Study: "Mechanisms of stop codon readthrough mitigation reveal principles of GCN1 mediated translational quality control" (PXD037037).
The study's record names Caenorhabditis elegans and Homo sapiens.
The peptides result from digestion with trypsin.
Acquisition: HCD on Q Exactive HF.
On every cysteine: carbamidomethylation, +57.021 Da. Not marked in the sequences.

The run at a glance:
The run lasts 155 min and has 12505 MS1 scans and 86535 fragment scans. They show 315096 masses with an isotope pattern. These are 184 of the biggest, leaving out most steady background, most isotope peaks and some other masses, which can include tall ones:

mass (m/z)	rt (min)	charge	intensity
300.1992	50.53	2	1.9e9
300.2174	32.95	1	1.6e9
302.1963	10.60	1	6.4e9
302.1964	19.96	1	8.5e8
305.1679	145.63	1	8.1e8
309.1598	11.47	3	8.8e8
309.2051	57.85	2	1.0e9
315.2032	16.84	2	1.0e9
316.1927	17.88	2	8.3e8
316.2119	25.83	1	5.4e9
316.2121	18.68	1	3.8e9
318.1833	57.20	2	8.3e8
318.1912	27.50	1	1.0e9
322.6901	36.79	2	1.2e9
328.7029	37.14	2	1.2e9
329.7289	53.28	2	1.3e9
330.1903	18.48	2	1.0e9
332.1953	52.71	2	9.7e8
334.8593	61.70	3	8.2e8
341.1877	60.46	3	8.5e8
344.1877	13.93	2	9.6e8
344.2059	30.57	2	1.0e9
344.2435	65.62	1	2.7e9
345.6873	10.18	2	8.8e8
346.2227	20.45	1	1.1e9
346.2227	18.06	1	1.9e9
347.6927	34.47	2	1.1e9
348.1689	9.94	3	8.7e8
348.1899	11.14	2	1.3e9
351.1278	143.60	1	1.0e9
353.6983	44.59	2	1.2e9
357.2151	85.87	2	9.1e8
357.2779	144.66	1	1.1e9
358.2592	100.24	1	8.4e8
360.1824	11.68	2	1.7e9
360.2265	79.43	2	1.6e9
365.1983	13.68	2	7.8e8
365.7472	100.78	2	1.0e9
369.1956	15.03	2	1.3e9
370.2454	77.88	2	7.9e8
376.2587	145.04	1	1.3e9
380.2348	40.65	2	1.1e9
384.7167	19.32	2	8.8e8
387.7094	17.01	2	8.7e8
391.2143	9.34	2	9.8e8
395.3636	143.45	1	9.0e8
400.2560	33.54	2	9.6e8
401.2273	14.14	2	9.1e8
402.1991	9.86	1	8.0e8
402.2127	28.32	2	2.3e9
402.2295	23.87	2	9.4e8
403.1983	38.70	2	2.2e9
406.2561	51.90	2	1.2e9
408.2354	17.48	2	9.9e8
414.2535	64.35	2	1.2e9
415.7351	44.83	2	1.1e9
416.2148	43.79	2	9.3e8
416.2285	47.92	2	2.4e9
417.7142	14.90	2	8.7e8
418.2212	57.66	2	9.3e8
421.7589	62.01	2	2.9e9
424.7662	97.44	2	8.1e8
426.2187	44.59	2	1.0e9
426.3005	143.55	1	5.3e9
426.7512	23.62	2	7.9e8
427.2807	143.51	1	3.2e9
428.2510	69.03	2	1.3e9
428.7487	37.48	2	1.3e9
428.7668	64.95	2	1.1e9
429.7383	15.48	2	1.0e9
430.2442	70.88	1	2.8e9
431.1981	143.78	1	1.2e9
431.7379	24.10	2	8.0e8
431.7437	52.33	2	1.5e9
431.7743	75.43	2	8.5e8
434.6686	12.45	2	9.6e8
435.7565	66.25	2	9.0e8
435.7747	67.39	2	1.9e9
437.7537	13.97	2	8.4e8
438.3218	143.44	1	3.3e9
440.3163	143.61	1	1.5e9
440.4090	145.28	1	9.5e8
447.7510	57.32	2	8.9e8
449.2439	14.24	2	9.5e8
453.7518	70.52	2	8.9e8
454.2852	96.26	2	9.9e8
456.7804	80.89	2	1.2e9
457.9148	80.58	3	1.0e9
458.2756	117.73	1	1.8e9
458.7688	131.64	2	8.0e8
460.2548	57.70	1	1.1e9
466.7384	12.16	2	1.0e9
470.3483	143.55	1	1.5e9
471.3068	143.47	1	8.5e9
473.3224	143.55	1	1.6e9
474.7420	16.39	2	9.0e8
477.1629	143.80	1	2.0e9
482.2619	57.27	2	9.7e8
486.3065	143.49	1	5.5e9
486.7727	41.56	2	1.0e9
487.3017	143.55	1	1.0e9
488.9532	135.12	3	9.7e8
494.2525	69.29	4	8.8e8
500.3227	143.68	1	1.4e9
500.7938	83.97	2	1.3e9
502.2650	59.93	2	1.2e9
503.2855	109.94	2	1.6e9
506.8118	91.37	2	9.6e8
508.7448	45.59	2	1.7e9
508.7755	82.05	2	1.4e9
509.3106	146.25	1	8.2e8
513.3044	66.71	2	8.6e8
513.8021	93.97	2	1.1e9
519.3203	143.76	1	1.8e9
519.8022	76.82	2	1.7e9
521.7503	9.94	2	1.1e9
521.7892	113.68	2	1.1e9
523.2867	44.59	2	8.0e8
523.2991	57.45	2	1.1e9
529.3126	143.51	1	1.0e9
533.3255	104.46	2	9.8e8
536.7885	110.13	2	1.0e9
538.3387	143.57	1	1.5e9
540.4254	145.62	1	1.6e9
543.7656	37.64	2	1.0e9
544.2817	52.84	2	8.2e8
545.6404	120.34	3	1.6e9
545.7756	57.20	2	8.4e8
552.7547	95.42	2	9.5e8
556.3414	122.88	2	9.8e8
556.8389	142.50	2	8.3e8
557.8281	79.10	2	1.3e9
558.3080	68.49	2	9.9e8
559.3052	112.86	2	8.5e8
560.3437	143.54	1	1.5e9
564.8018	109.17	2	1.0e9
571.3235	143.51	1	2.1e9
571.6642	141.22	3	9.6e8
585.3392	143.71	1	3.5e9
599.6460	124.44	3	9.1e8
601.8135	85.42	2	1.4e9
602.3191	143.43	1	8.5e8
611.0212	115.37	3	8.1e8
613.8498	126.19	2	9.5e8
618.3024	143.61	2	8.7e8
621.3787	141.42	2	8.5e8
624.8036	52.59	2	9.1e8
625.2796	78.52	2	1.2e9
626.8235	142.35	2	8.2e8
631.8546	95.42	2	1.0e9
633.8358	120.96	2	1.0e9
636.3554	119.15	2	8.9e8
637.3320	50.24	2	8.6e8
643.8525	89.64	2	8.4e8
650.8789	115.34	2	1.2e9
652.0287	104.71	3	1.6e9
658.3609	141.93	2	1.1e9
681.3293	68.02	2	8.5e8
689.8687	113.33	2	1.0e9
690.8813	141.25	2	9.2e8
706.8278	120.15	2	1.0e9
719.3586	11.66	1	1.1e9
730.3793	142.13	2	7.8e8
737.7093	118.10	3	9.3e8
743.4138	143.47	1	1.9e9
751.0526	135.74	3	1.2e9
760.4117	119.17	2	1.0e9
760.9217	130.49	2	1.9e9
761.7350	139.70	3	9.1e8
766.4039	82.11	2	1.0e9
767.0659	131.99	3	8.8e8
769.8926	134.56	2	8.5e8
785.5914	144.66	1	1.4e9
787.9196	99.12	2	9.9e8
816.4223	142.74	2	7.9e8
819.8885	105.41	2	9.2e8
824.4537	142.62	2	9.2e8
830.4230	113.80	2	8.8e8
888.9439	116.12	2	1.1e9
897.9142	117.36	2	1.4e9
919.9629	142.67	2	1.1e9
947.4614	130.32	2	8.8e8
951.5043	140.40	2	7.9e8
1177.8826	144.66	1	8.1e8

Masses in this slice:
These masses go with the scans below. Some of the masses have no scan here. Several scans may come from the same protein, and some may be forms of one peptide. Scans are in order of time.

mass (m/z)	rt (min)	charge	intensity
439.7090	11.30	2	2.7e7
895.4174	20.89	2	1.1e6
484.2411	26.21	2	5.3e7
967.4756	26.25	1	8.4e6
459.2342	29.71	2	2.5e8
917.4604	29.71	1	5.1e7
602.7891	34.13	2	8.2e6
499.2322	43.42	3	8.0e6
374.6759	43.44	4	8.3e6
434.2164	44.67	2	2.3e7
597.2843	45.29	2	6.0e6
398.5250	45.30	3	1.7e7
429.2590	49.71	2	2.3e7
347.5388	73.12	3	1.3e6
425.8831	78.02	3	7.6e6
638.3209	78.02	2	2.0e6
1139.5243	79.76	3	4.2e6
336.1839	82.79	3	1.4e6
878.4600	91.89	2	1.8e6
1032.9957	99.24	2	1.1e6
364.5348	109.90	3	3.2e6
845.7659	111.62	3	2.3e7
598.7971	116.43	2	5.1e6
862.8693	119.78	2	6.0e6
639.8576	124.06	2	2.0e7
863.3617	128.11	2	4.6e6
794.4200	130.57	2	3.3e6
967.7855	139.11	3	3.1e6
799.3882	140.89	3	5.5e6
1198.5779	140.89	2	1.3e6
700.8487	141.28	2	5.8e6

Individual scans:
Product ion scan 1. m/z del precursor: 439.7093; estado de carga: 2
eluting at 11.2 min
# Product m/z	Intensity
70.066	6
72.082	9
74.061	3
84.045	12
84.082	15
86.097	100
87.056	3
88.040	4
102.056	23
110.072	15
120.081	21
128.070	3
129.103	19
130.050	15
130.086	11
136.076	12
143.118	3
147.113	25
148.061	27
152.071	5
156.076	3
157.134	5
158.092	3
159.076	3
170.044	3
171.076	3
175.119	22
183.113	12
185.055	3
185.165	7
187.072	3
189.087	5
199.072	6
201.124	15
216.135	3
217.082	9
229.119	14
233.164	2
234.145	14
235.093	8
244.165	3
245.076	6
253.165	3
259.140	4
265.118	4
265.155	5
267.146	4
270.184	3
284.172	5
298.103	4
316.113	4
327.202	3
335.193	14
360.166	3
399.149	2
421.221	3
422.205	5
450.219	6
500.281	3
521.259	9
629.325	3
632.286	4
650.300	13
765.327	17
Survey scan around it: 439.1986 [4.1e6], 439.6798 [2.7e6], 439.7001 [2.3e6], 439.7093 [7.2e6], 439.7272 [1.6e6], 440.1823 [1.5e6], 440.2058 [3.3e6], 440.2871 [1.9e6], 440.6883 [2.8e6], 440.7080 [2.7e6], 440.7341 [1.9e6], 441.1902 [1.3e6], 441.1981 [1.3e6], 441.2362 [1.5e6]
Assignment: LDEADTSK - secure
From: Transmembrane protein 120 homolog (tmem-120, O76687)
Peak labels: 74.061 = imm T, 84.045 = imm E-18, 84.082 = imm K-17, 86.097 = imm L/I, 88.040 = imm D, 102.056 = imm E, 129.103 = y1-18, 130.086 = y1-17, 147.113 = y1, 159.076 = int AD-28, 171.076 = int TS-18, 187.072 = int AD, 189.087 = int TS, 199.072 = int DT-18, 201.124 = a2, 216.135 = y2-18, 217.082 = int DT, 229.119 = b2, 234.145 = y2, 245.076 = int DE, 298.103 = int DEA-18, 316.113 = int DEA, 335.193 = y3, 450.219 = y4, 521.259 = y5, 632.286 = y6-18, 650.300 = y6, 765.327 = y7

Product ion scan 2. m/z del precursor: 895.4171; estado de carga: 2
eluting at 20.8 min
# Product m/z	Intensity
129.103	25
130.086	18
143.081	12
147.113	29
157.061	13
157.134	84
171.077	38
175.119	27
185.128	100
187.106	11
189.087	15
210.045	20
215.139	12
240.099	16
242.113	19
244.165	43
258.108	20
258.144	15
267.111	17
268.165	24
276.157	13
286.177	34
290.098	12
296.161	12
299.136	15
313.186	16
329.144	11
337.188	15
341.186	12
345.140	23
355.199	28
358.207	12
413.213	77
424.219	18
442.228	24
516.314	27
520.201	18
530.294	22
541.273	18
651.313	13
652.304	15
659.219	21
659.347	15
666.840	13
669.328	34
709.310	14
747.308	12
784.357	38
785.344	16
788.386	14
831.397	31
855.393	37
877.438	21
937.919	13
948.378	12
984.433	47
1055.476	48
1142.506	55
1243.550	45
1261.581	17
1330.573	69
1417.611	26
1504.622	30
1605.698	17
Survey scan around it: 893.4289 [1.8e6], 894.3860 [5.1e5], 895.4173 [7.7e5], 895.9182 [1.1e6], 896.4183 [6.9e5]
Assignment: ALTSSSTSAEADQQHEK - secure
From: Nucleolar protein 6 (nol-6, Q95XY4)
Peak labels: 129.103 = y1-18, 130.086 = y1-17, 147.113 = y1, 157.134 = a2, 171.077 = int TS-18, 185.128 = b2, 189.087 = int TS, 215.139 = int LT, 258.144 = y2-18, 268.165 = b3-18, 276.157 = y2, 286.177 = b3, 355.199 = b4-18, 413.213 = y3, 442.228 = b5-18, 541.273 = y4, 651.313 = y5-18, 652.304 = y5-17, 669.328 = y5, 709.310 = y13^2, 784.357 = y6, 788.386 = b9-18, 855.393 = y7, 984.433 = y8, 1055.476 = y9, 1142.506 = y10, 1243.550 = y11, 1330.573 = y12, 1417.611 = y13, 1504.622 = y14, 1605.698 = y15

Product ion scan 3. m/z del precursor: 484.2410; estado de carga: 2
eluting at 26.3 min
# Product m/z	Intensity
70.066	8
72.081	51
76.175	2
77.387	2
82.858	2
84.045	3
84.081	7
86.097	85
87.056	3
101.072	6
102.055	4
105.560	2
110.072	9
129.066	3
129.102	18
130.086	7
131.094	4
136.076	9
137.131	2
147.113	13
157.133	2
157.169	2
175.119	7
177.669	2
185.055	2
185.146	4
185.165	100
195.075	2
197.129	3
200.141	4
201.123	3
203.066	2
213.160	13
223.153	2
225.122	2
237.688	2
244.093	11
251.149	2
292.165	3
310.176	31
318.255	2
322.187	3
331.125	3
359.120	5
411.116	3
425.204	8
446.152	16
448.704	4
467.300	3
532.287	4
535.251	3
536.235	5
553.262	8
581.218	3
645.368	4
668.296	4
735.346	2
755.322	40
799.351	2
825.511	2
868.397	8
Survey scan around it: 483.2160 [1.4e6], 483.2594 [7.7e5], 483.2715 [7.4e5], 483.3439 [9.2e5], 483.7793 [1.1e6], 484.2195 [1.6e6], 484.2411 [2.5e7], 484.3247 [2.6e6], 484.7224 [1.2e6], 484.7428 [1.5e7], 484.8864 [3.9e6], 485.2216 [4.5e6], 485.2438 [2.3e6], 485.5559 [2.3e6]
Assignment: VISDQDYK - secure
From: Probable peroxiredoxin prdx-3 (prdx-3, Q21824)
Peak labels: 72.081 = imm V, 84.045 = imm Q-17, 84.081 = imm K-17, 86.097 = imm L/I, 101.072 = imm Q, 129.102 = y1-18, 130.086 = y1-17, 136.076 = imm Y, 147.113 = y1, 185.055 = int SD-18, 185.165 = a2, 201.123 = int IS, 203.066 = int SD, 213.160 = b2, 244.093 = int DQ, 292.165 = y2-18, 310.176 = y2, 331.125 = int SDQ, 359.120 = int DQD, 425.204 = y3, 446.152 = int SDQD, 535.251 = y4-18, 536.235 = y4-17, 553.262 = y4, 668.296 = y5, 755.322 = y6, 868.397 = y7

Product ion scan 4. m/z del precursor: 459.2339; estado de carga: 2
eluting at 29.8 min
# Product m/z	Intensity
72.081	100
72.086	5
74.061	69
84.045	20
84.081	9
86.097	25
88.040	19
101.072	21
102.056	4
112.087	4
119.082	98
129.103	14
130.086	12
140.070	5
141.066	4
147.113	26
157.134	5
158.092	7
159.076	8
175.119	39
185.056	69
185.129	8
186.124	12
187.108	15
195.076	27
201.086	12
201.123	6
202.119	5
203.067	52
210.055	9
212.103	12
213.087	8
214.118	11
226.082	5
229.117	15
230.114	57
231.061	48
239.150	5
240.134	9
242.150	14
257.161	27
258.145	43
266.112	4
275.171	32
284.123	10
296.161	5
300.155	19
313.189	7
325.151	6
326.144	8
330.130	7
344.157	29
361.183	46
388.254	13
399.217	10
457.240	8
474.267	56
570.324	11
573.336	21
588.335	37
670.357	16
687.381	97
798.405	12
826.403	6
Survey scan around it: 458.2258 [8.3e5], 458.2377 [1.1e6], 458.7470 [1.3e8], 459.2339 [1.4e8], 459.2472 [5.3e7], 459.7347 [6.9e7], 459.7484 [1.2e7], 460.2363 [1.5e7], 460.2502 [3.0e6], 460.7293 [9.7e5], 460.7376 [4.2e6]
Assignment: DDVEAIQK - probable
From: Cathepsin B-like cysteine proteinase 6 (cpr-6, P43510)
Peak labels: 72.081 = imm V, 84.045 = imm E-18, 84.081 = imm K-17, 86.097 = imm L/I, 88.040 = a1, 101.072 = imm Q, 102.056 = imm E, 129.103 = y1-18, 130.086 = y1-17, 147.113 = y1, 203.067 = a2, 231.061 = b2, 257.161 = y2-18, 258.145 = y2-17, 275.171 = y2, 300.155 = int VEA, 313.189 = int AIQ, 330.130 = b3, 388.254 = y3, 570.324 = y5-18, 588.335 = y5
Probably mixed in: TQNVLGER, 2+, precursor 458.75. Ions: 175.119 = y1, 230.114 = b2, 344.157 = b3, 361.183 = y3, 474.267 = y4, 573.336 = y5, 687.381 = y6

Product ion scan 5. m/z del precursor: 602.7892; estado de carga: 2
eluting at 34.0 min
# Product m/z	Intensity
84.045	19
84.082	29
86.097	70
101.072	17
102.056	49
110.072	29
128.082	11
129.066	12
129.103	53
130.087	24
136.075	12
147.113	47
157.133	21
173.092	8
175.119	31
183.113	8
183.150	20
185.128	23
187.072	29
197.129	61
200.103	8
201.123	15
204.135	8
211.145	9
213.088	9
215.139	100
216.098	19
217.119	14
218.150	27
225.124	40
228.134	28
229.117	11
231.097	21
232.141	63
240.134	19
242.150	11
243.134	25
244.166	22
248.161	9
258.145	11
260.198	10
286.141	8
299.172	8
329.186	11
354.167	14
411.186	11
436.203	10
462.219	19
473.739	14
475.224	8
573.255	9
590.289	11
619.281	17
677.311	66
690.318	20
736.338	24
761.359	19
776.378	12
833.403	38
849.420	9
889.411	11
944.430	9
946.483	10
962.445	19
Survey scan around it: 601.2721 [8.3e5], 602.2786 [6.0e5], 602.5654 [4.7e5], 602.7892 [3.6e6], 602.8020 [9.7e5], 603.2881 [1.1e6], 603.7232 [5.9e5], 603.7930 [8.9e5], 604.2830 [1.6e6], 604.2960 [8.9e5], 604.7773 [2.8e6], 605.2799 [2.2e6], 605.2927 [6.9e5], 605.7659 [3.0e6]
Assignment: ELEGVSQDEAK - secure
From: Acyl-CoA-binding protein homolog 3 (acbp-3, Q20507)
Peak labels: 84.045 = imm E-18, 84.082 = imm K-17, 86.097 = imm L/I, 101.072 = imm Q, 102.056 = a1, 129.103 = y1-18, 130.087 = y1-17, 147.113 = y1, 187.072 = int EG, 201.123 = y2-17, 215.139 = a2, 216.098 = int SQ, 218.150 = y2, 225.124 = b2-18, 243.134 = b2, 286.141 = int EGV, 329.186 = y3-18, 354.167 = b3-18, 411.186 = b4-18, 462.219 = y4, 573.255 = y5-17, 677.311 = y6, 776.378 = y7, 833.403 = y8, 944.430 = y9-18, 962.445 = y9

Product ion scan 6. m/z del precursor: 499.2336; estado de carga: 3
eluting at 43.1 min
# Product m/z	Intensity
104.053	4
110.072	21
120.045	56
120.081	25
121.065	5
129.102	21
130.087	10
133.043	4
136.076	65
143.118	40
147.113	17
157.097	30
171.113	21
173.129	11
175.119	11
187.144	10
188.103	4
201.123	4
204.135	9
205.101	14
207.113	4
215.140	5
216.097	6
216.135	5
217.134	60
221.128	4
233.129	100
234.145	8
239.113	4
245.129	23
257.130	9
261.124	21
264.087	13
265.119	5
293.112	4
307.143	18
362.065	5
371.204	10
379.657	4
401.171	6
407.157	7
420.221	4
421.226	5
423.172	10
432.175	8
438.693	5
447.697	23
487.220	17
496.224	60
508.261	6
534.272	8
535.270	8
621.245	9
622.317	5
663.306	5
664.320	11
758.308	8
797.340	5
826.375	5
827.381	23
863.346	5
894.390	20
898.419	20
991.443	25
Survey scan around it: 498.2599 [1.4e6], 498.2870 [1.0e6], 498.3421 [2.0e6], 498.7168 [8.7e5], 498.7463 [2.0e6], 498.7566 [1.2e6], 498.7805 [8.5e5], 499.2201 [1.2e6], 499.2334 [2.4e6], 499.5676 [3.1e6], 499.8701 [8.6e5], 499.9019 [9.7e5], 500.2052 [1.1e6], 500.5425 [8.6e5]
Assignment: PYPFPPCEHHSK - secure
From: Cathepsin B-like cysteine proteinase 6 (cpr-6, P43510)
Peak labels: 110.072 = imm H, 120.081 = imm F, 129.102 = y1-18, 130.087 = y1-17, 133.043 = imm C(cam), 136.076 = imm Y, 147.113 = y1, 216.135 = y2-18, 217.134 = int PF-28, 233.129 = a2, 234.145 = y2, 245.129 = int PF, 261.124 = b2, 371.204 = y3, 438.693 = y7-18^2, 447.697 = y7^2, 487.220 = y8-18^2, 496.224 = y8^2, 508.261 = y4, 621.245 = int PPCEH, 758.308 = int PPCEHH, 797.340 = y6, 894.390 = y7, 991.443 = y8

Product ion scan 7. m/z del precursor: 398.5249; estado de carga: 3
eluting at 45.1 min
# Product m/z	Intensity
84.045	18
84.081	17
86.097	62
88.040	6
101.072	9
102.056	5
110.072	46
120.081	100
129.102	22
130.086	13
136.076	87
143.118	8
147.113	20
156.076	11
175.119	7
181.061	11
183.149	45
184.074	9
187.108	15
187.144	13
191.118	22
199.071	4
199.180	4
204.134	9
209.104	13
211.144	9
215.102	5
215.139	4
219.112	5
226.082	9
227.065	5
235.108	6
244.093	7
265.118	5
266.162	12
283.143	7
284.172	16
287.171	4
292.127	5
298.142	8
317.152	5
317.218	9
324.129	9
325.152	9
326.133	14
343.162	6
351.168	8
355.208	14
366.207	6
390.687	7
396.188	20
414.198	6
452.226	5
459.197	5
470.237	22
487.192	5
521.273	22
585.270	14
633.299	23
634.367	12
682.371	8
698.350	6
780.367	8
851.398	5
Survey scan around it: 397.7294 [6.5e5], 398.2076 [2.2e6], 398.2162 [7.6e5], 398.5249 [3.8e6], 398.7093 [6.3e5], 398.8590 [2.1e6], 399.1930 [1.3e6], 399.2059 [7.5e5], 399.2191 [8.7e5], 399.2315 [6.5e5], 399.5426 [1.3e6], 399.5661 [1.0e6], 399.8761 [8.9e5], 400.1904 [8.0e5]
Assignment: QDVAFYDAHK - secure
From: ABC-type antigen peptide transporter (haf-4, Q9TZD9)
Peak labels: 84.045 = imm Q-17, 84.081 = imm K-17, 88.040 = imm D, 101.072 = a1, 110.072 = imm H, 120.081 = imm F, 129.102 = y1-18, 130.086 = y1-17, 136.076 = imm Y, 147.113 = y1, 187.108 = int DV-28, 191.118 = int AF-28, 209.104 = int AH, 215.102 = int DV, 219.112 = int AF, 226.082 = b2-18, 227.065 = b2-17, 244.093 = b2, 266.162 = y2-18, 284.172 = y2, 317.152 = y5^2, 324.129 = int DAH, 325.152 = b3-18, 326.133 = b3-17, 343.162 = b3, 355.208 = y3, 390.687 = y6^2, 396.188 = b4-18, 414.198 = b4, 452.226 = y4-18, 470.237 = y4, 487.192 = int YDAH, 633.299 = y5, 780.367 = y6, 851.398 = y7

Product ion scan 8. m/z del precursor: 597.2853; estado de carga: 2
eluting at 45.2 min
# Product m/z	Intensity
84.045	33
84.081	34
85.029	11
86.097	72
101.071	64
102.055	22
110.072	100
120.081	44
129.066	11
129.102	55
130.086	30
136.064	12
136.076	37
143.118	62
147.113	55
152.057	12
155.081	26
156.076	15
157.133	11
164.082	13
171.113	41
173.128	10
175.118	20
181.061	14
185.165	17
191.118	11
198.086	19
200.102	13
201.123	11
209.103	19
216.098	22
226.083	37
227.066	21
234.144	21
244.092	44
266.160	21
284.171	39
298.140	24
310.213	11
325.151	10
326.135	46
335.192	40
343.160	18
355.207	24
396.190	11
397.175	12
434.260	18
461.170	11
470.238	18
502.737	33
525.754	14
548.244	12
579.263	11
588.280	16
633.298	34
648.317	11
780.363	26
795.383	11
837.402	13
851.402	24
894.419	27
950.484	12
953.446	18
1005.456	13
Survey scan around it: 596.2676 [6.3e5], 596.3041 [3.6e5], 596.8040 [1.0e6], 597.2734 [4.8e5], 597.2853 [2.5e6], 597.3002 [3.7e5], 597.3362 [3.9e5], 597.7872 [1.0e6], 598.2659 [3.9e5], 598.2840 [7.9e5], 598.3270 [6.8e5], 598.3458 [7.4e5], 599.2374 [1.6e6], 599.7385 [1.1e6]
The same neutral mass as scan 7, at another charge and at about the same time. Shared peaks include scan 7's b3, y1, y2, y3, y4, y5, y6 and y7.
Assignment: QDVAFYDAHK - secure
From: ABC-type antigen peptide transporter (haf-4, Q9TZD9)
Peak labels: 84.045 = imm Q-17, 84.081 = imm K-17, 101.071 = a1, 110.072 = imm H, 120.081 = imm F, 129.102 = y1-18, 130.086 = y1-17, 136.076 = imm Y, 143.118 = int VA-28, 147.113 = y1, 171.113 = int VA, 209.103 = int AH, 216.098 = a2, 226.083 = b2-18, 227.066 = b2-17, 244.092 = b2, 266.160 = y2-18, 284.171 = y2, 325.151 = b3-18, 326.135 = b3-17, 343.160 = b3, 355.207 = y3, 396.190 = b4-18, 397.175 = b4-17, 470.238 = y4, 588.280 = p-18^2, 633.298 = y5, 780.363 = y6, 851.402 = y7

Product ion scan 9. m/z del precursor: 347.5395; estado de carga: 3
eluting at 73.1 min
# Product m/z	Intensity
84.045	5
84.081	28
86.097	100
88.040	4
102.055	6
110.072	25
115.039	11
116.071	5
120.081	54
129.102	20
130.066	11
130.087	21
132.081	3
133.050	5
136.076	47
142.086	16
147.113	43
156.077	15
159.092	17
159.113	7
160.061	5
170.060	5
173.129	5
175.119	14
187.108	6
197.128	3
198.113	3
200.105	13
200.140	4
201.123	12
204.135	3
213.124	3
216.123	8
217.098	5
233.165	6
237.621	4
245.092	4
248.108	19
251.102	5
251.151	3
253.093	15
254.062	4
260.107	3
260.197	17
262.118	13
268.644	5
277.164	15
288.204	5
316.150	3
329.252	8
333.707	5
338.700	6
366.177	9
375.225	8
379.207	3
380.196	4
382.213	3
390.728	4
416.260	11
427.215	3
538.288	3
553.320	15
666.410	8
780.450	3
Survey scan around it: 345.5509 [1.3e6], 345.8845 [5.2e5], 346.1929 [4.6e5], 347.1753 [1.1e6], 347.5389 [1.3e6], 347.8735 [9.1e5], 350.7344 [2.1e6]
Assignment: IFNLHQIR - secure
From: SWI/SNF chromatin remodeling complex core catalytic subunit swsn-4 (swsn-4, G5EF53)
Peak labels: 84.045 = imm Q-17, 86.097 = imm L/I, 110.072 = imm H, 120.081 = imm F, 175.119 = y1, 233.165 = a2, 277.164 = y4^2, 288.204 = y2, 333.707 = y5^2, 379.207 = int LHQ, 382.213 = y6-17^2, 390.728 = y6^2, 416.260 = y3, 553.320 = y4, 666.410 = y5, 780.450 = y6

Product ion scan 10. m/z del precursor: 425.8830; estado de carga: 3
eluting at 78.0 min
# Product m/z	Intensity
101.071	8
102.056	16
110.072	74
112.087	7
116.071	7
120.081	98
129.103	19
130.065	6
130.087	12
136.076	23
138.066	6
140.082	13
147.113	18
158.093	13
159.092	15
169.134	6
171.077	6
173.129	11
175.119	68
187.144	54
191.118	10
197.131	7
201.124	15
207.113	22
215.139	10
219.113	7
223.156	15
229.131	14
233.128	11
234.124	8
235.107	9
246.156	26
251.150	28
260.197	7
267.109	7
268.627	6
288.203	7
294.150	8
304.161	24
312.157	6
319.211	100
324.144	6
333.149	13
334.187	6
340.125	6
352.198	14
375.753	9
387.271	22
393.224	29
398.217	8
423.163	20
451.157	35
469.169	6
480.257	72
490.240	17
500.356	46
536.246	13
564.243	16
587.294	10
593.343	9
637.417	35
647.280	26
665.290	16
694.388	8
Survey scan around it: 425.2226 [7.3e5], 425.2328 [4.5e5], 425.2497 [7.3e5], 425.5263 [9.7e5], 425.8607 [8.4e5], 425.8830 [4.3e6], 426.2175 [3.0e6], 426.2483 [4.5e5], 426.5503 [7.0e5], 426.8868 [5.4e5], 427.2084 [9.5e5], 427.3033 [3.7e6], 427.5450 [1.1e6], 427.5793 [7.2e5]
Assignment: ESDHITISFAR - secure
From: Sodium-dependent multivitamin transporter (slc-5a12, Q23616)
Peak labels: 102.056 = a1, 110.072 = imm H, 112.087 = imm R-17, 120.081 = imm F, 158.093 = y1-17, 173.129 = int IS-28, 175.119 = y1, 187.144 = int IT-28, 191.118 = int FA-28, 201.124 = int IS, 207.113 = int SF-28, 215.139 = int IT, 219.113 = int FA, 223.156 = int HI-28, 229.131 = y2-17, 235.107 = int SF, 246.156 = y2, 251.150 = int HI, 333.149 = b6-18^2, 334.187 = int HIT-18, 340.125 = int SDH, 352.198 = int HIT, 393.224 = y3, 451.157 = b4-18, 469.169 = b4, 480.257 = y4, 564.243 = b5-18, 593.343 = y5, 665.290 = b6-18, 694.388 = y6

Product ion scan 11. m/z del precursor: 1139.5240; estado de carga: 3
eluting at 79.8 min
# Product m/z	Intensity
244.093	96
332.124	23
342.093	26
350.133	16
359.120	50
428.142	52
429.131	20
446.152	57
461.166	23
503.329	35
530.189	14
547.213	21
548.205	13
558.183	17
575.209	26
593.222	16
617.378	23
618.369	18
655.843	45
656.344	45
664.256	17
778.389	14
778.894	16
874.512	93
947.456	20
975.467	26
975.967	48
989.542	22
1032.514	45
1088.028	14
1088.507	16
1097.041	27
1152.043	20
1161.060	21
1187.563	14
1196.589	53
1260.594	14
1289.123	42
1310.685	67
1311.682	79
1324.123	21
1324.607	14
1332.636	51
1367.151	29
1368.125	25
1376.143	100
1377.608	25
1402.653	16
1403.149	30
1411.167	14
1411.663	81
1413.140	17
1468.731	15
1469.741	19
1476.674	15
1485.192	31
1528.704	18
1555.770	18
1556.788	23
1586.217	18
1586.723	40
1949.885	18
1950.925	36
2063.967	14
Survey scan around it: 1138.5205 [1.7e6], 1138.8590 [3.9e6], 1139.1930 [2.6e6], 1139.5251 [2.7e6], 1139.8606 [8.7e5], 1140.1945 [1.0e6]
Assignment: no peptide assigned
Several fragments fit a peptide of similar m/z: NEDSFASSGQAQELGSSYSGTPSHDGTVNSLRK, 3+, precursor 1138.52. Ions: 244.093 = b2, 359.120 = b3, 446.152 = b4, 503.329 = y4, 593.222 = b5, 664.256 = b6, 874.512 = y8, 989.542 = y9, 1310.685 = y12

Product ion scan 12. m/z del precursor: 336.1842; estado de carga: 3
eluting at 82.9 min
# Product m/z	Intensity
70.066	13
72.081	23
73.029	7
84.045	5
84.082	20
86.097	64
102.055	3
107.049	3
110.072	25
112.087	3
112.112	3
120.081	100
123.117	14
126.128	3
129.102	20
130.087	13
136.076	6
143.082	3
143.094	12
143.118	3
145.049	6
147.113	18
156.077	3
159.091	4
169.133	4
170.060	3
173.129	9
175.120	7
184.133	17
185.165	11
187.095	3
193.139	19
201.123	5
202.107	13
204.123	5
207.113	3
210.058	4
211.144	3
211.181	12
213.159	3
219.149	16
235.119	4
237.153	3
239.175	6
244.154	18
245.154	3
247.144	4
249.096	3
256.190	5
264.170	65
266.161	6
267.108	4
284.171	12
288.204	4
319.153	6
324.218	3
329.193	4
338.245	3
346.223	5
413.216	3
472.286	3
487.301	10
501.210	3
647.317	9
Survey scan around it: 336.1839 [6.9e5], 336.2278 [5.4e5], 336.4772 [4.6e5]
Assignment: FVLSFEHK - probable
From: Nucleolar protein 6 (nol-6, Q95XY4)
Peak labels: 72.081 = imm V, 84.045 = imm E-18, 84.082 = imm K-17, 86.097 = imm L/I, 102.055 = imm E, 110.072 = imm H, 120.081 = imm F, 129.102 = y1-18, 130.087 = y1-17, 147.113 = y1, 173.129 = int LS-28, 185.165 = int VL-28, 201.123 = int LS, 207.113 = y3^2, 213.159 = int VL, 219.149 = a2, 247.144 = b2, 249.096 = int EH-18, 266.161 = y2-18, 267.108 = int EH, 284.171 = y2, 413.216 = y3, 501.210 = int SFEH, 647.317 = y5

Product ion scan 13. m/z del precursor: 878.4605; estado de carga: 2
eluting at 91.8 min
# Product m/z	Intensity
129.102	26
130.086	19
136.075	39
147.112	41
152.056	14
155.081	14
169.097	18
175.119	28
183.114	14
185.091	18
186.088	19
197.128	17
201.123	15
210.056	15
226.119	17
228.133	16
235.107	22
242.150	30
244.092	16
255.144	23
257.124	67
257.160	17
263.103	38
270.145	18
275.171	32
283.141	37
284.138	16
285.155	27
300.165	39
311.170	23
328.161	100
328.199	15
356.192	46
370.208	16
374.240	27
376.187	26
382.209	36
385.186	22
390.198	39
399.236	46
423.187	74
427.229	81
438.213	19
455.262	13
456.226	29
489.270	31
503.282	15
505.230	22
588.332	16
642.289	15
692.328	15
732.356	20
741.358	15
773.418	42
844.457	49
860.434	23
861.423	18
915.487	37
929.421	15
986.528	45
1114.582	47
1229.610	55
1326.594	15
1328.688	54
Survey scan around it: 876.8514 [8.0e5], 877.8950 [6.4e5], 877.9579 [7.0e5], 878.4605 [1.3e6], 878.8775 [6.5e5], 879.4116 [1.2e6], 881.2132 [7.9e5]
Assignment: AAGGAVVDGAAAAGGAVVDGAK selected as M+1 - secure
From: Dauer Up-Regulated (dur-1, H9G2U2)
Peak labels: 129.102 = y1-18, 130.086 = y1-17, 147.112 = y1, 186.088 = int AGG, 201.123 = y2-17, 228.133 = int GAV, 244.092 = int DGA, 257.124 = b4, 257.160 = y3-18, 275.171 = y3, 285.155 = int GGAV, 300.165 = a5, 328.161 = b5, 390.198 = y4, 399.236 = a6, 427.229 = b6, 489.270 = y5, 588.332 = y6, 773.418 = y9, 844.457 = y10, 915.487 = y11, 986.528 = y12, 1114.582 = y14, 1229.610 = y15, 1328.688 = y16

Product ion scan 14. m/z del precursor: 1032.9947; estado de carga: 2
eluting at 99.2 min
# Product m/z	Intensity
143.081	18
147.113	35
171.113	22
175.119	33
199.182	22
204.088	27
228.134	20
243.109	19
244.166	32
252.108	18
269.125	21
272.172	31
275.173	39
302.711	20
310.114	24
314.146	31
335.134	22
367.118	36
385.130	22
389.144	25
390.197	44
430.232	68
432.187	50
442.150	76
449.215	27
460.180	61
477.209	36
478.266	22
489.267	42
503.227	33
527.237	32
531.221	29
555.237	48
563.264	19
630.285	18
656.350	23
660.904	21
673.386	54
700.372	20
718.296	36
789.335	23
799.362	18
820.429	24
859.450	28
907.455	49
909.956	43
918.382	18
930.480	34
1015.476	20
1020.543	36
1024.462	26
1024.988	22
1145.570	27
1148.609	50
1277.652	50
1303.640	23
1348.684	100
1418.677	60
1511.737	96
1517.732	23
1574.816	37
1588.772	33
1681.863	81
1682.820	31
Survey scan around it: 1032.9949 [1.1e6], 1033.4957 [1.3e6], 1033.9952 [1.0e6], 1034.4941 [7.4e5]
Assignment: AAGNYAVDSANTAGEAIVDGAK - secure
From: Dauer Up-Regulated (dur-1, H9G2U2)
Peak labels: 143.081 = b2, 147.113 = y1, 243.109 = int AGN, 275.173 = y3, 314.146 = b4, 335.134 = int GNY, 390.197 = y4, 449.215 = a5, 460.180 = b5-17, 477.209 = b5, 489.267 = y5, 531.221 = b6-17, 630.285 = b7-17, 656.350 = y7-17, 673.386 = y7, 859.450 = y9, 930.480 = y10, 1024.462 = p-17^2, 1145.570 = y12, 1303.640 = y14, 1418.677 = y15, 1517.732 = y16, 1588.772 = y17

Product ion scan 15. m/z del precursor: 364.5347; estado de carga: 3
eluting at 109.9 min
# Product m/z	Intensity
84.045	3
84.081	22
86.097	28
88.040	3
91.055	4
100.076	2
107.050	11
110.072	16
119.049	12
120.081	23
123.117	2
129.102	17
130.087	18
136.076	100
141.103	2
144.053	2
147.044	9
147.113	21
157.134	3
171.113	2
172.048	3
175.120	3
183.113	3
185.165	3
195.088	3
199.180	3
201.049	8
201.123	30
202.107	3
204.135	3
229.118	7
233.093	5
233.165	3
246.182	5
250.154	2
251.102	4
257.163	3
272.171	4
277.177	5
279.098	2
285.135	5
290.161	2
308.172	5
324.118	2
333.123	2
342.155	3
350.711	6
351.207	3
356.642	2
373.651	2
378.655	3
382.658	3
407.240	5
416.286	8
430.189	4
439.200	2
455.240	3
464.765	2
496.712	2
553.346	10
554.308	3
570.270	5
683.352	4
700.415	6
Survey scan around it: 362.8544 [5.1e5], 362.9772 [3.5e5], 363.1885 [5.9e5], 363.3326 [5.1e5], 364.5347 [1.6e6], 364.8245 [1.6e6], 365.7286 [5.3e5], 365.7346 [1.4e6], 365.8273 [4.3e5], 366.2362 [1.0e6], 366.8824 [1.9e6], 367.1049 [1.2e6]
Assignment: YDLFHGLVK - secure
From: ABC-type antigen peptide transporter (haf-4, Q9TZD9)
Peak labels: 84.081 = imm K-17, 86.097 = imm L/I, 88.040 = imm D, 110.072 = imm H, 120.081 = imm F, 129.102 = y1-18, 130.087 = y1-17, 136.076 = imm Y, 147.113 = y1, 171.113 = int GL, 195.088 = int HG, 201.123 = int DL-28, 229.118 = int DL, 246.182 = y2, 251.102 = a2, 277.177 = y5^2, 279.098 = b2, 285.135 = int FH, 308.172 = int HGL, 342.155 = int FHG, 350.711 = y6^2, 407.240 = int HGLV, 416.286 = y4, 455.240 = int LFHG, 464.765 = y8^2, 553.346 = y5, 700.415 = y6

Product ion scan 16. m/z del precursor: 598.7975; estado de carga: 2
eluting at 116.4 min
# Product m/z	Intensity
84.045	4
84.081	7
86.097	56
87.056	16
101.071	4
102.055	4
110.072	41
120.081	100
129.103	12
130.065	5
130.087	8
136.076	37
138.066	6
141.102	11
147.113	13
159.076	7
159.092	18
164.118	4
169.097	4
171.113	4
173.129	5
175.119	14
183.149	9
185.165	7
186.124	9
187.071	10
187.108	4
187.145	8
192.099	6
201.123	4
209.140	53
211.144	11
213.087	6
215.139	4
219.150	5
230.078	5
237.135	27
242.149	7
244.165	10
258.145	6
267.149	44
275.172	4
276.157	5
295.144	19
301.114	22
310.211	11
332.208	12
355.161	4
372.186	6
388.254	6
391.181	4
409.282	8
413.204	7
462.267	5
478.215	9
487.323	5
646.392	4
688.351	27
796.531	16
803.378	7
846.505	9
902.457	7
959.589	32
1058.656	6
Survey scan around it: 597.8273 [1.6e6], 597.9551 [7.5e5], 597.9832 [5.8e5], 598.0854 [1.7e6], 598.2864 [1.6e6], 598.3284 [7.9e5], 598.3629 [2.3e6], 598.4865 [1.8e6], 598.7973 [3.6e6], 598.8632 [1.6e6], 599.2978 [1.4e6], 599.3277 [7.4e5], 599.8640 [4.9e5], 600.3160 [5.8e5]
Assignment: FFVDPLSDEK - secure
From: NUC153 domain-containing protein (CELE_K07F5.14, Q21298)
Peak labels: 84.045 = imm E-18, 84.081 = imm K-17, 86.097 = imm L/I, 102.055 = imm E, 120.081 = imm F, 129.103 = y1-18, 130.087 = y1-17, 147.113 = y1, 258.145 = y2-18, 267.149 = a2, 276.157 = y2, 295.144 = b2, 391.181 = y3, 413.204 = int DPLS, 478.215 = y4, 688.351 = y6, 803.378 = y7
Probably mixed in: HVLSLSGLLTR, 2+, precursor 598.36. Ions: 175.119 = y1, 237.135 = b2, 646.392 = y6, 846.505 = y8, 959.589 = y9, 1058.656 = y10

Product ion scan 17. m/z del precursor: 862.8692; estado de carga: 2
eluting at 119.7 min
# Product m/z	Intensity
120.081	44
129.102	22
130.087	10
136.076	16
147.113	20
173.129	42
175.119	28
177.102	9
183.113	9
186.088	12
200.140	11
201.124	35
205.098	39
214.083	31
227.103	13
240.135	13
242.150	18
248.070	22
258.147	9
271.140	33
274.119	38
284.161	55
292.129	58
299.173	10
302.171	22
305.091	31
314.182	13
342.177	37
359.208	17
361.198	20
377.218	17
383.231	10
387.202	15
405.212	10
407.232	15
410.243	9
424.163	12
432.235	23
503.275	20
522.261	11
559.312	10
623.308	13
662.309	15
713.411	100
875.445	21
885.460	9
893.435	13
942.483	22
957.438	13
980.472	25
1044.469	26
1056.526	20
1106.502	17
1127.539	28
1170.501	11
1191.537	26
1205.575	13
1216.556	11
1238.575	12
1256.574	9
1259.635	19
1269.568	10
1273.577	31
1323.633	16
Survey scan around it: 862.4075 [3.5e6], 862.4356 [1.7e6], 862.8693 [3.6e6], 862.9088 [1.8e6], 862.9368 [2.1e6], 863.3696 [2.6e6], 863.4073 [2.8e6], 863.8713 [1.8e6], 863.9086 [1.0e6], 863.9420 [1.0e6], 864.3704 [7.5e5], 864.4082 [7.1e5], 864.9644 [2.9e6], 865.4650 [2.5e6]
Assignment: SCGFGCNGGDPLAAWR - secure
From: Cathepsin B-like cysteine proteinase 6 (cpr-6, P43510)
Peak labels: 120.081 = imm F, 175.119 = y1, 248.070 = b2, 305.091 = b3, 361.198 = y2, 432.235 = y3, 503.275 = y4, 713.411 = y6, 885.460 = y8, 942.483 = y9, 1056.526 = y10, 1216.556 = y11, 1273.577 = y12

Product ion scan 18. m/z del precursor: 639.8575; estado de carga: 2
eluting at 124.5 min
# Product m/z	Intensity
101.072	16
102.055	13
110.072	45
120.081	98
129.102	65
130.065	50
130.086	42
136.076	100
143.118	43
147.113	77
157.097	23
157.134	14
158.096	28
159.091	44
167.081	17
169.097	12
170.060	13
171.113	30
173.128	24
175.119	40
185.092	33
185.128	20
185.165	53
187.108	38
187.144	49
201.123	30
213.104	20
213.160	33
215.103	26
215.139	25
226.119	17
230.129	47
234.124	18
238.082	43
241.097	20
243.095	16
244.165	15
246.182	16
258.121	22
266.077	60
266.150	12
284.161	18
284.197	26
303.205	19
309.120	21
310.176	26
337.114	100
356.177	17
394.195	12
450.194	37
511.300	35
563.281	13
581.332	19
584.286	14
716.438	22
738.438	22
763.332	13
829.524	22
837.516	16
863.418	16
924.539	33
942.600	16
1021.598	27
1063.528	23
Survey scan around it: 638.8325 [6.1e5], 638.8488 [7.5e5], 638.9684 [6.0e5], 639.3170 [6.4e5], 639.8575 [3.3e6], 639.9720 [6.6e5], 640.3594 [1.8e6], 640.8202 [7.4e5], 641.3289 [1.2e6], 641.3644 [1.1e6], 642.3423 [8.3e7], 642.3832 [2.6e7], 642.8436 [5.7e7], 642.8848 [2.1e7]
Assignment: WAPSVTTIIYK - secure
From: SWI/SNF chromatin remodeling complex core catalytic subunit swsn-4 (swsn-4, G5EF53)
Peak labels: 129.102 = y1-18, 130.086 = y1-17, 136.076 = imm Y, 147.113 = y1, 159.091 = imm W, 230.129 = a2, 258.121 = b2, 266.150 = int PSV-18, 284.161 = int PSV, 310.176 = y2, 511.300 = y9^2, 738.438 = y6, 837.516 = y7, 924.539 = y8, 1021.598 = y9

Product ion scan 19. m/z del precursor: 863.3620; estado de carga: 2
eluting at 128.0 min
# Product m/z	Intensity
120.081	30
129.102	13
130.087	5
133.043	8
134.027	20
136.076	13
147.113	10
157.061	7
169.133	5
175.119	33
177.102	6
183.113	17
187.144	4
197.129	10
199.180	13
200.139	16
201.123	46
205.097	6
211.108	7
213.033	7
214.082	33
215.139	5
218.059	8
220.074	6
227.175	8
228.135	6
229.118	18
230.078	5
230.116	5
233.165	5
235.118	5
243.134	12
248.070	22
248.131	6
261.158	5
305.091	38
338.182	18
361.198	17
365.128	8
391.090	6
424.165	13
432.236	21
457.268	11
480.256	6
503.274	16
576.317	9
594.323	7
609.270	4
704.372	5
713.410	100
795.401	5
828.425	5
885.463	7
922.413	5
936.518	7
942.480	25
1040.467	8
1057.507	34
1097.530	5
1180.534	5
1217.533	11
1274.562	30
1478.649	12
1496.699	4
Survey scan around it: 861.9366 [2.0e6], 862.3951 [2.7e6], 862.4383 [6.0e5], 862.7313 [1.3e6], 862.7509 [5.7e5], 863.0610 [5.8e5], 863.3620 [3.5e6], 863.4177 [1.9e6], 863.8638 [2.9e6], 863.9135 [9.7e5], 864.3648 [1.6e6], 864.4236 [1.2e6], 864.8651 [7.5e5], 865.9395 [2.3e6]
Compared with scan 17, the neutral mass is about 0.99 Da heavier. Recurring here: scan 17's b3, y1, y2, y3, y4, y6, y8 and y9. Moved by the same mass: scan 17's y10 to 1057.507, y11 to 1217.533, y12 to 1274.562.
Assignment: SCGFGCN[Deamidated]GGDPLAAWR - secure
From: Cathepsin B-like cysteine proteinase 6 (cpr-6, P43510)
Peak labels: 120.081 = imm F, 133.043 = imm C(cam), 175.119 = y1, 177.102 = int GF-28, 205.097 = int GF, 218.059 = int CG, 220.074 = a2, 230.078 = int N[Deamidated]GG, 248.070 = b2, 305.091 = b3, 361.198 = y2, 365.128 = int CGF, 432.236 = y3, 503.274 = y4, 609.270 = y11^2, 713.410 = y6, 885.463 = y8, 942.480 = y9, 1057.507 = y10, 1217.533 = y11, 1274.562 = y12, 1478.649 = y14

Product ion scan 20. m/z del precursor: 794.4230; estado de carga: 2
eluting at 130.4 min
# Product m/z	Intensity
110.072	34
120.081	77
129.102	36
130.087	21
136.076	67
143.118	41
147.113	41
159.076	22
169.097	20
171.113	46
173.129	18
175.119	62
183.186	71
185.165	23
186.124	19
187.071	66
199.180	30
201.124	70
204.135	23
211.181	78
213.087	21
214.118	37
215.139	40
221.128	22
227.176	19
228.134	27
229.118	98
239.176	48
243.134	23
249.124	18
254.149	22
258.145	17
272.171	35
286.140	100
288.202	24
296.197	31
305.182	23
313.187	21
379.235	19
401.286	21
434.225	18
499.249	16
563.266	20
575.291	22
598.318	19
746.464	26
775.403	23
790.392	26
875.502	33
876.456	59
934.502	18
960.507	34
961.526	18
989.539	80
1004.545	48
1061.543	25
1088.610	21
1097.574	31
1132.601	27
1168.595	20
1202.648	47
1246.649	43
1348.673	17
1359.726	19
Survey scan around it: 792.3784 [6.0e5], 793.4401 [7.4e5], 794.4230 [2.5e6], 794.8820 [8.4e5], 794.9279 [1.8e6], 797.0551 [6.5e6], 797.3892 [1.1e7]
Assignment: VELNQEETMLIIR - secure
From: SWI/SNF chromatin remodeling complex core catalytic subunit swsn-4 (swsn-4, G5EF53)
Peak labels: 175.119 = y1, 201.124 = a2, 229.118 = b2, 288.202 = y2, 401.286 = y3, 746.464 = y6, 875.502 = y7, 1004.545 = y8, 1132.601 = y9, 1246.649 = y10, 1359.726 = y11

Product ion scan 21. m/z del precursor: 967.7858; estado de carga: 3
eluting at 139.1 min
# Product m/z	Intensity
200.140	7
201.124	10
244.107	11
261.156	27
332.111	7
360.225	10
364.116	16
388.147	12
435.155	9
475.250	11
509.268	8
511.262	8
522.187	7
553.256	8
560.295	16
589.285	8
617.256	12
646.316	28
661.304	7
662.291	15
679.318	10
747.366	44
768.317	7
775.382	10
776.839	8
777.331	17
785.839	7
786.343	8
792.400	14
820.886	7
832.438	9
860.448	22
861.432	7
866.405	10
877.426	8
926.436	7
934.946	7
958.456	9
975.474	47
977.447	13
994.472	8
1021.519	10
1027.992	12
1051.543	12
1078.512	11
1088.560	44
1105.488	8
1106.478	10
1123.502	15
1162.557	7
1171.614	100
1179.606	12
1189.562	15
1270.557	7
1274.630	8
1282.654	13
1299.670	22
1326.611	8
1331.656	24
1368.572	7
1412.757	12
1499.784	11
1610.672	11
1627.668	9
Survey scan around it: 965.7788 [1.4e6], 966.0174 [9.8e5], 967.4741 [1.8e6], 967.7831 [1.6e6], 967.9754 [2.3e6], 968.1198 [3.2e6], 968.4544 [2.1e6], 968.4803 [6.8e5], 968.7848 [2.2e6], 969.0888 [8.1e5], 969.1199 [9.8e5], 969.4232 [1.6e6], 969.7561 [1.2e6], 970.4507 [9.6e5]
Assignment: QVQHGEISDEFDNAGWLDITGNDVNK - secure
From: Golgi resident protein GCP60 (CELE_Y41E3.7, A0A078BQL1)
Peak labels: 200.140 = a2, 201.124 = int IS, 244.107 = int GW, 261.156 = y2, 332.111 = int SDE, 360.225 = y3, 388.147 = int TGND, 475.250 = y4, 553.256 = b10-18^2, 589.285 = y5, 646.316 = y6, 661.304 = b6-18, 662.291 = b6-17, 679.318 = b6, 747.366 = y7, 775.382 = b7-17, 776.839 = b14-18^2, 777.331 = b14-17^2, 785.839 = b14^2, 786.343 = b14^2 M+1, 792.400 = b7, 860.448 = y8, 861.432 = b8-18, 958.456 = y9-17, 975.474 = y9, 977.447 = b9-17, 994.472 = b9, 1088.560 = y10, 1105.488 = b10-18, 1106.478 = b10-17, 1123.502 = b10, 1270.557 = b11, 1274.630 = y11, 1331.656 = y12, 1368.572 = b12-17, 1610.672 = b15-17

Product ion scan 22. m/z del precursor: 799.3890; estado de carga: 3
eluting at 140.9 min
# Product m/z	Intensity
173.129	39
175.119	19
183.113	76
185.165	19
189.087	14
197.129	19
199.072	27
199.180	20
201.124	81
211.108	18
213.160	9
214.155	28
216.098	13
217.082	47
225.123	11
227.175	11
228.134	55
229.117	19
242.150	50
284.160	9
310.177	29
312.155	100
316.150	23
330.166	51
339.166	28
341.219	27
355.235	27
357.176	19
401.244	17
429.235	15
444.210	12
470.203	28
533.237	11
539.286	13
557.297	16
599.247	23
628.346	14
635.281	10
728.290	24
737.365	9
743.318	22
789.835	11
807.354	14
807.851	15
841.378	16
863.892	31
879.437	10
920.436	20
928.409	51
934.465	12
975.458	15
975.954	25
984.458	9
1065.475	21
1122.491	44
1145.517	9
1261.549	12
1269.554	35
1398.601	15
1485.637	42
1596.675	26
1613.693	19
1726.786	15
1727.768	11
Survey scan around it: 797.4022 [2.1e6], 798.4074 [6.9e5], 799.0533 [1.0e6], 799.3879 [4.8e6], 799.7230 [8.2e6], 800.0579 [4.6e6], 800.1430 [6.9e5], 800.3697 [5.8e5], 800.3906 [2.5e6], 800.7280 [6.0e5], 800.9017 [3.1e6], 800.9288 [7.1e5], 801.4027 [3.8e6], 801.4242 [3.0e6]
Assignment: LSEVQLIQSEFGHSLEECYK - secure
From: Golgi resident protein GCP60 (CELE_Y41E3.7, A0A078BQL1)
Peak labels: 173.129 = a2, 183.113 = b2-18, 189.087 = int SE-28, 199.072 = int SE-18, 199.180 = int LI-28, 201.124 = b2, 211.108 = int EV-18, 214.155 = int QL-28, 216.098 = int QS, 217.082 = int SE, 227.175 = int LI, 228.134 = int VQ, 229.117 = int EV, 242.150 = int QL, 310.177 = y2, 312.155 = b3-18, 316.150 = int SEV, 330.166 = b3, 339.166 = int EVQ-18, 341.219 = int VQL, 355.235 = int QLI, 357.176 = int EVQ, 429.235 = b4, 444.210 = int SEVQ, 470.203 = y3, 533.237 = y8^2, 539.286 = b5-18, 557.297 = b5, 599.247 = y4, 635.281 = y10^2, 728.290 = y5, 743.318 = y12^2, 807.354 = y13^2, 807.851 = y13^2 M+1, 841.378 = y6, 863.892 = y14^2, 920.436 = y15^2, 928.409 = y7, 975.458 = y16-18^2, 975.954 = y16-17^2, 984.458 = y16^2, 1065.475 = y8, 1122.491 = y9, 1269.554 = y10, 1398.601 = y11, 1485.637 = y12, 1596.675 = y13-17, 1613.693 = y13, 1726.786 = y14

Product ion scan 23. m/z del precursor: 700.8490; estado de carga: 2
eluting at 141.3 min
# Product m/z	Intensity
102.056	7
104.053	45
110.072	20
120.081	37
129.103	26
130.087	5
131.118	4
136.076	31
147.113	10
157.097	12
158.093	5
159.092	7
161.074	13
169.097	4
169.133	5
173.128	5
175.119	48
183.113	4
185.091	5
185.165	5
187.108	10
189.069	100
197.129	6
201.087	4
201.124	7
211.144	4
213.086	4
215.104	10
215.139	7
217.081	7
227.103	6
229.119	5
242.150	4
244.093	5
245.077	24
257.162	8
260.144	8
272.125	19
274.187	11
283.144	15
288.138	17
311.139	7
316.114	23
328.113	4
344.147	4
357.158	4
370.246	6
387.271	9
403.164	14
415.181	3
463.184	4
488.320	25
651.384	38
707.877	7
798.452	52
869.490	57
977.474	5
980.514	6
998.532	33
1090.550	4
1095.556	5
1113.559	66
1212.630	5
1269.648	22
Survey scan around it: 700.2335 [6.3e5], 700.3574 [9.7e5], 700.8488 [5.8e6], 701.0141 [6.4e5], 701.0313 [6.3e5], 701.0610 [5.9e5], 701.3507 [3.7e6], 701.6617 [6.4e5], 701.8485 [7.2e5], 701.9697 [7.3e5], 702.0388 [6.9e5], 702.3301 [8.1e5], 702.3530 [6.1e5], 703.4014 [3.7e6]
Assignment: MGVDEAFYTLVR - secure
From: Ras protein let-60 (let-60, P22981)
Peak labels: 102.056 = imm E, 104.053 = imm M, 120.081 = imm F, 129.103 = int GV-28, 136.076 = imm Y, 157.097 = int GV, 158.093 = y1-17, 161.074 = a2, 175.119 = y1, 187.108 = int VD-28, 189.069 = b2, 197.129 = int TL-18, 201.087 = int EA, 215.104 = int VD, 215.139 = int TL, 217.081 = int DE-28, 245.077 = int DE, 257.162 = y2-17, 260.144 = a3, 272.125 = int GVD, 274.187 = y2, 283.144 = int FY-28, 288.138 = b3, 311.139 = int FY, 316.114 = int DEA, 344.147 = int VDE, 370.246 = y3-17, 387.271 = y3, 403.164 = b4, 415.181 = int VDEA, 463.184 = int DEAF, 488.320 = y4, 651.384 = y5, 798.452 = y6, 869.490 = y7, 980.514 = y8-18, 998.532 = y8, 1095.556 = y9-18, 1113.559 = y9, 1212.630 = y10, 1269.648 = y11

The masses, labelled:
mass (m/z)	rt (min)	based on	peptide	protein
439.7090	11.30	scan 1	LDEADTSK	tmem-120
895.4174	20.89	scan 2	ALTSSSTSAEADQQHEK	nol-6
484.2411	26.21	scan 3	VISDQDYK	prdx-3
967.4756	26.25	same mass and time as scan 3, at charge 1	VISDQDYK	prdx-3
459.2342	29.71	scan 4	DDVEAIQK	cpr-6
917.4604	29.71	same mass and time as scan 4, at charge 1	DDVEAIQK	cpr-6
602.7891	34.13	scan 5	ELEGVSQDEAK	acbp-3
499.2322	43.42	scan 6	PYPFPPCEHHSK	cpr-6
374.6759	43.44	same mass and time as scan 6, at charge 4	PYPFPPCEHHSK	cpr-6
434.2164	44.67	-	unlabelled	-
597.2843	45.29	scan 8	QDVAFYDAHK	haf-4
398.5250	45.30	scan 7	QDVAFYDAHK	haf-4
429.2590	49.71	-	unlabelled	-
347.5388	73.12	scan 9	IFNLHQIR	swsn-4
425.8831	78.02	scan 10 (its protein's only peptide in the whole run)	ESDHITISFAR	slc-5a12 (rests on one peptide)
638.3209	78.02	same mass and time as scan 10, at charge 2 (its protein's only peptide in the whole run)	ESDHITISFAR	slc-5a12 (rests on one peptide)
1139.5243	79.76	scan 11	unlabelled	-
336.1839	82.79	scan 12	FVLSFEHK	nol-6
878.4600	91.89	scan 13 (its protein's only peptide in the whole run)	AAGGAVVDGAAAAGGAVVDGAK selected as M+1	dur-1 (rests on one peptide)
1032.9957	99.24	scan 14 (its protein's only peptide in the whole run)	AAGNYAVDSANTAGEAIVDGAK	dur-1 (rests on one peptide)
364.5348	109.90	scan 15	YDLFHGLVK	haf-4
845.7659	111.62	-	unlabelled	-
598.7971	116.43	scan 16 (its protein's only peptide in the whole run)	FFVDPLSDEK	NUC153 domain-containing protein (Q21298) (rests on one peptide)
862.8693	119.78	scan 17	SCGFGCNGGDPLAAWR	cpr-6
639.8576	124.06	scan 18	WAPSVTTIIYK	swsn-4
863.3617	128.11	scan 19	SCGFGCN[Deamidated]GGDPLAAWR	cpr-6
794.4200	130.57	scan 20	VELNQEETMLIIR	swsn-4
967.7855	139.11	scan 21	QVQHGEISDEFDNAGWLDITGNDVNK	Golgi resident protein GCP60 (A0A078BQL1)
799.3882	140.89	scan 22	LSEVQLIQSEFGHSLEECYK	Golgi resident protein GCP60 (A0A078BQL1)
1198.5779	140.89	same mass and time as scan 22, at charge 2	LSEVQLIQSEFGHSLEECYK	Golgi resident protein GCP60 (A0A078BQL1)
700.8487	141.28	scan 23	MGVDEAFYTLVR	let-60

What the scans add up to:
- Scans 2 and 12: 2 peptides of Nucleolar protein 6 (nol-6, Q95XY4). These scans cover residues 406-413 and 537-553 of its 1035 residues.
- Scans 4, 6, 17 and 19: 3 peptides of Cathepsin B-like cysteine proteinase 6 (cpr-6, P43510). These scans cover residues 169-184, 205-216 and 261-268 of its 379 residues.
- Scans 7, 8 and 15: 2 peptides of ABC-type antigen peptide transporter (haf-4, Q9TZD9). These scans cover residues 257-275 of its 787 residues.
- Scans 9, 18 and 20: 3 peptides of SWI/SNF chromatin remodeling complex core catalytic subunit swsn-4 (swsn-4, G5EF53). These scans cover residues 153-160, 604-614 and 733-745 of its 1474 residues.
- Scans 13 and 14: 2 peptides of Dauer Up-Regulated (dur-1, H9G2U2). These scans cover residues 542-563 and 768-789 of its 821 residues.
- Scans 21 and 22: 2 peptides of Golgi resident protein GCP60 (CELE_Y41E3.7, A0A078BQL1). These scans cover residues 9-28 and 59-84 of its 448 residues.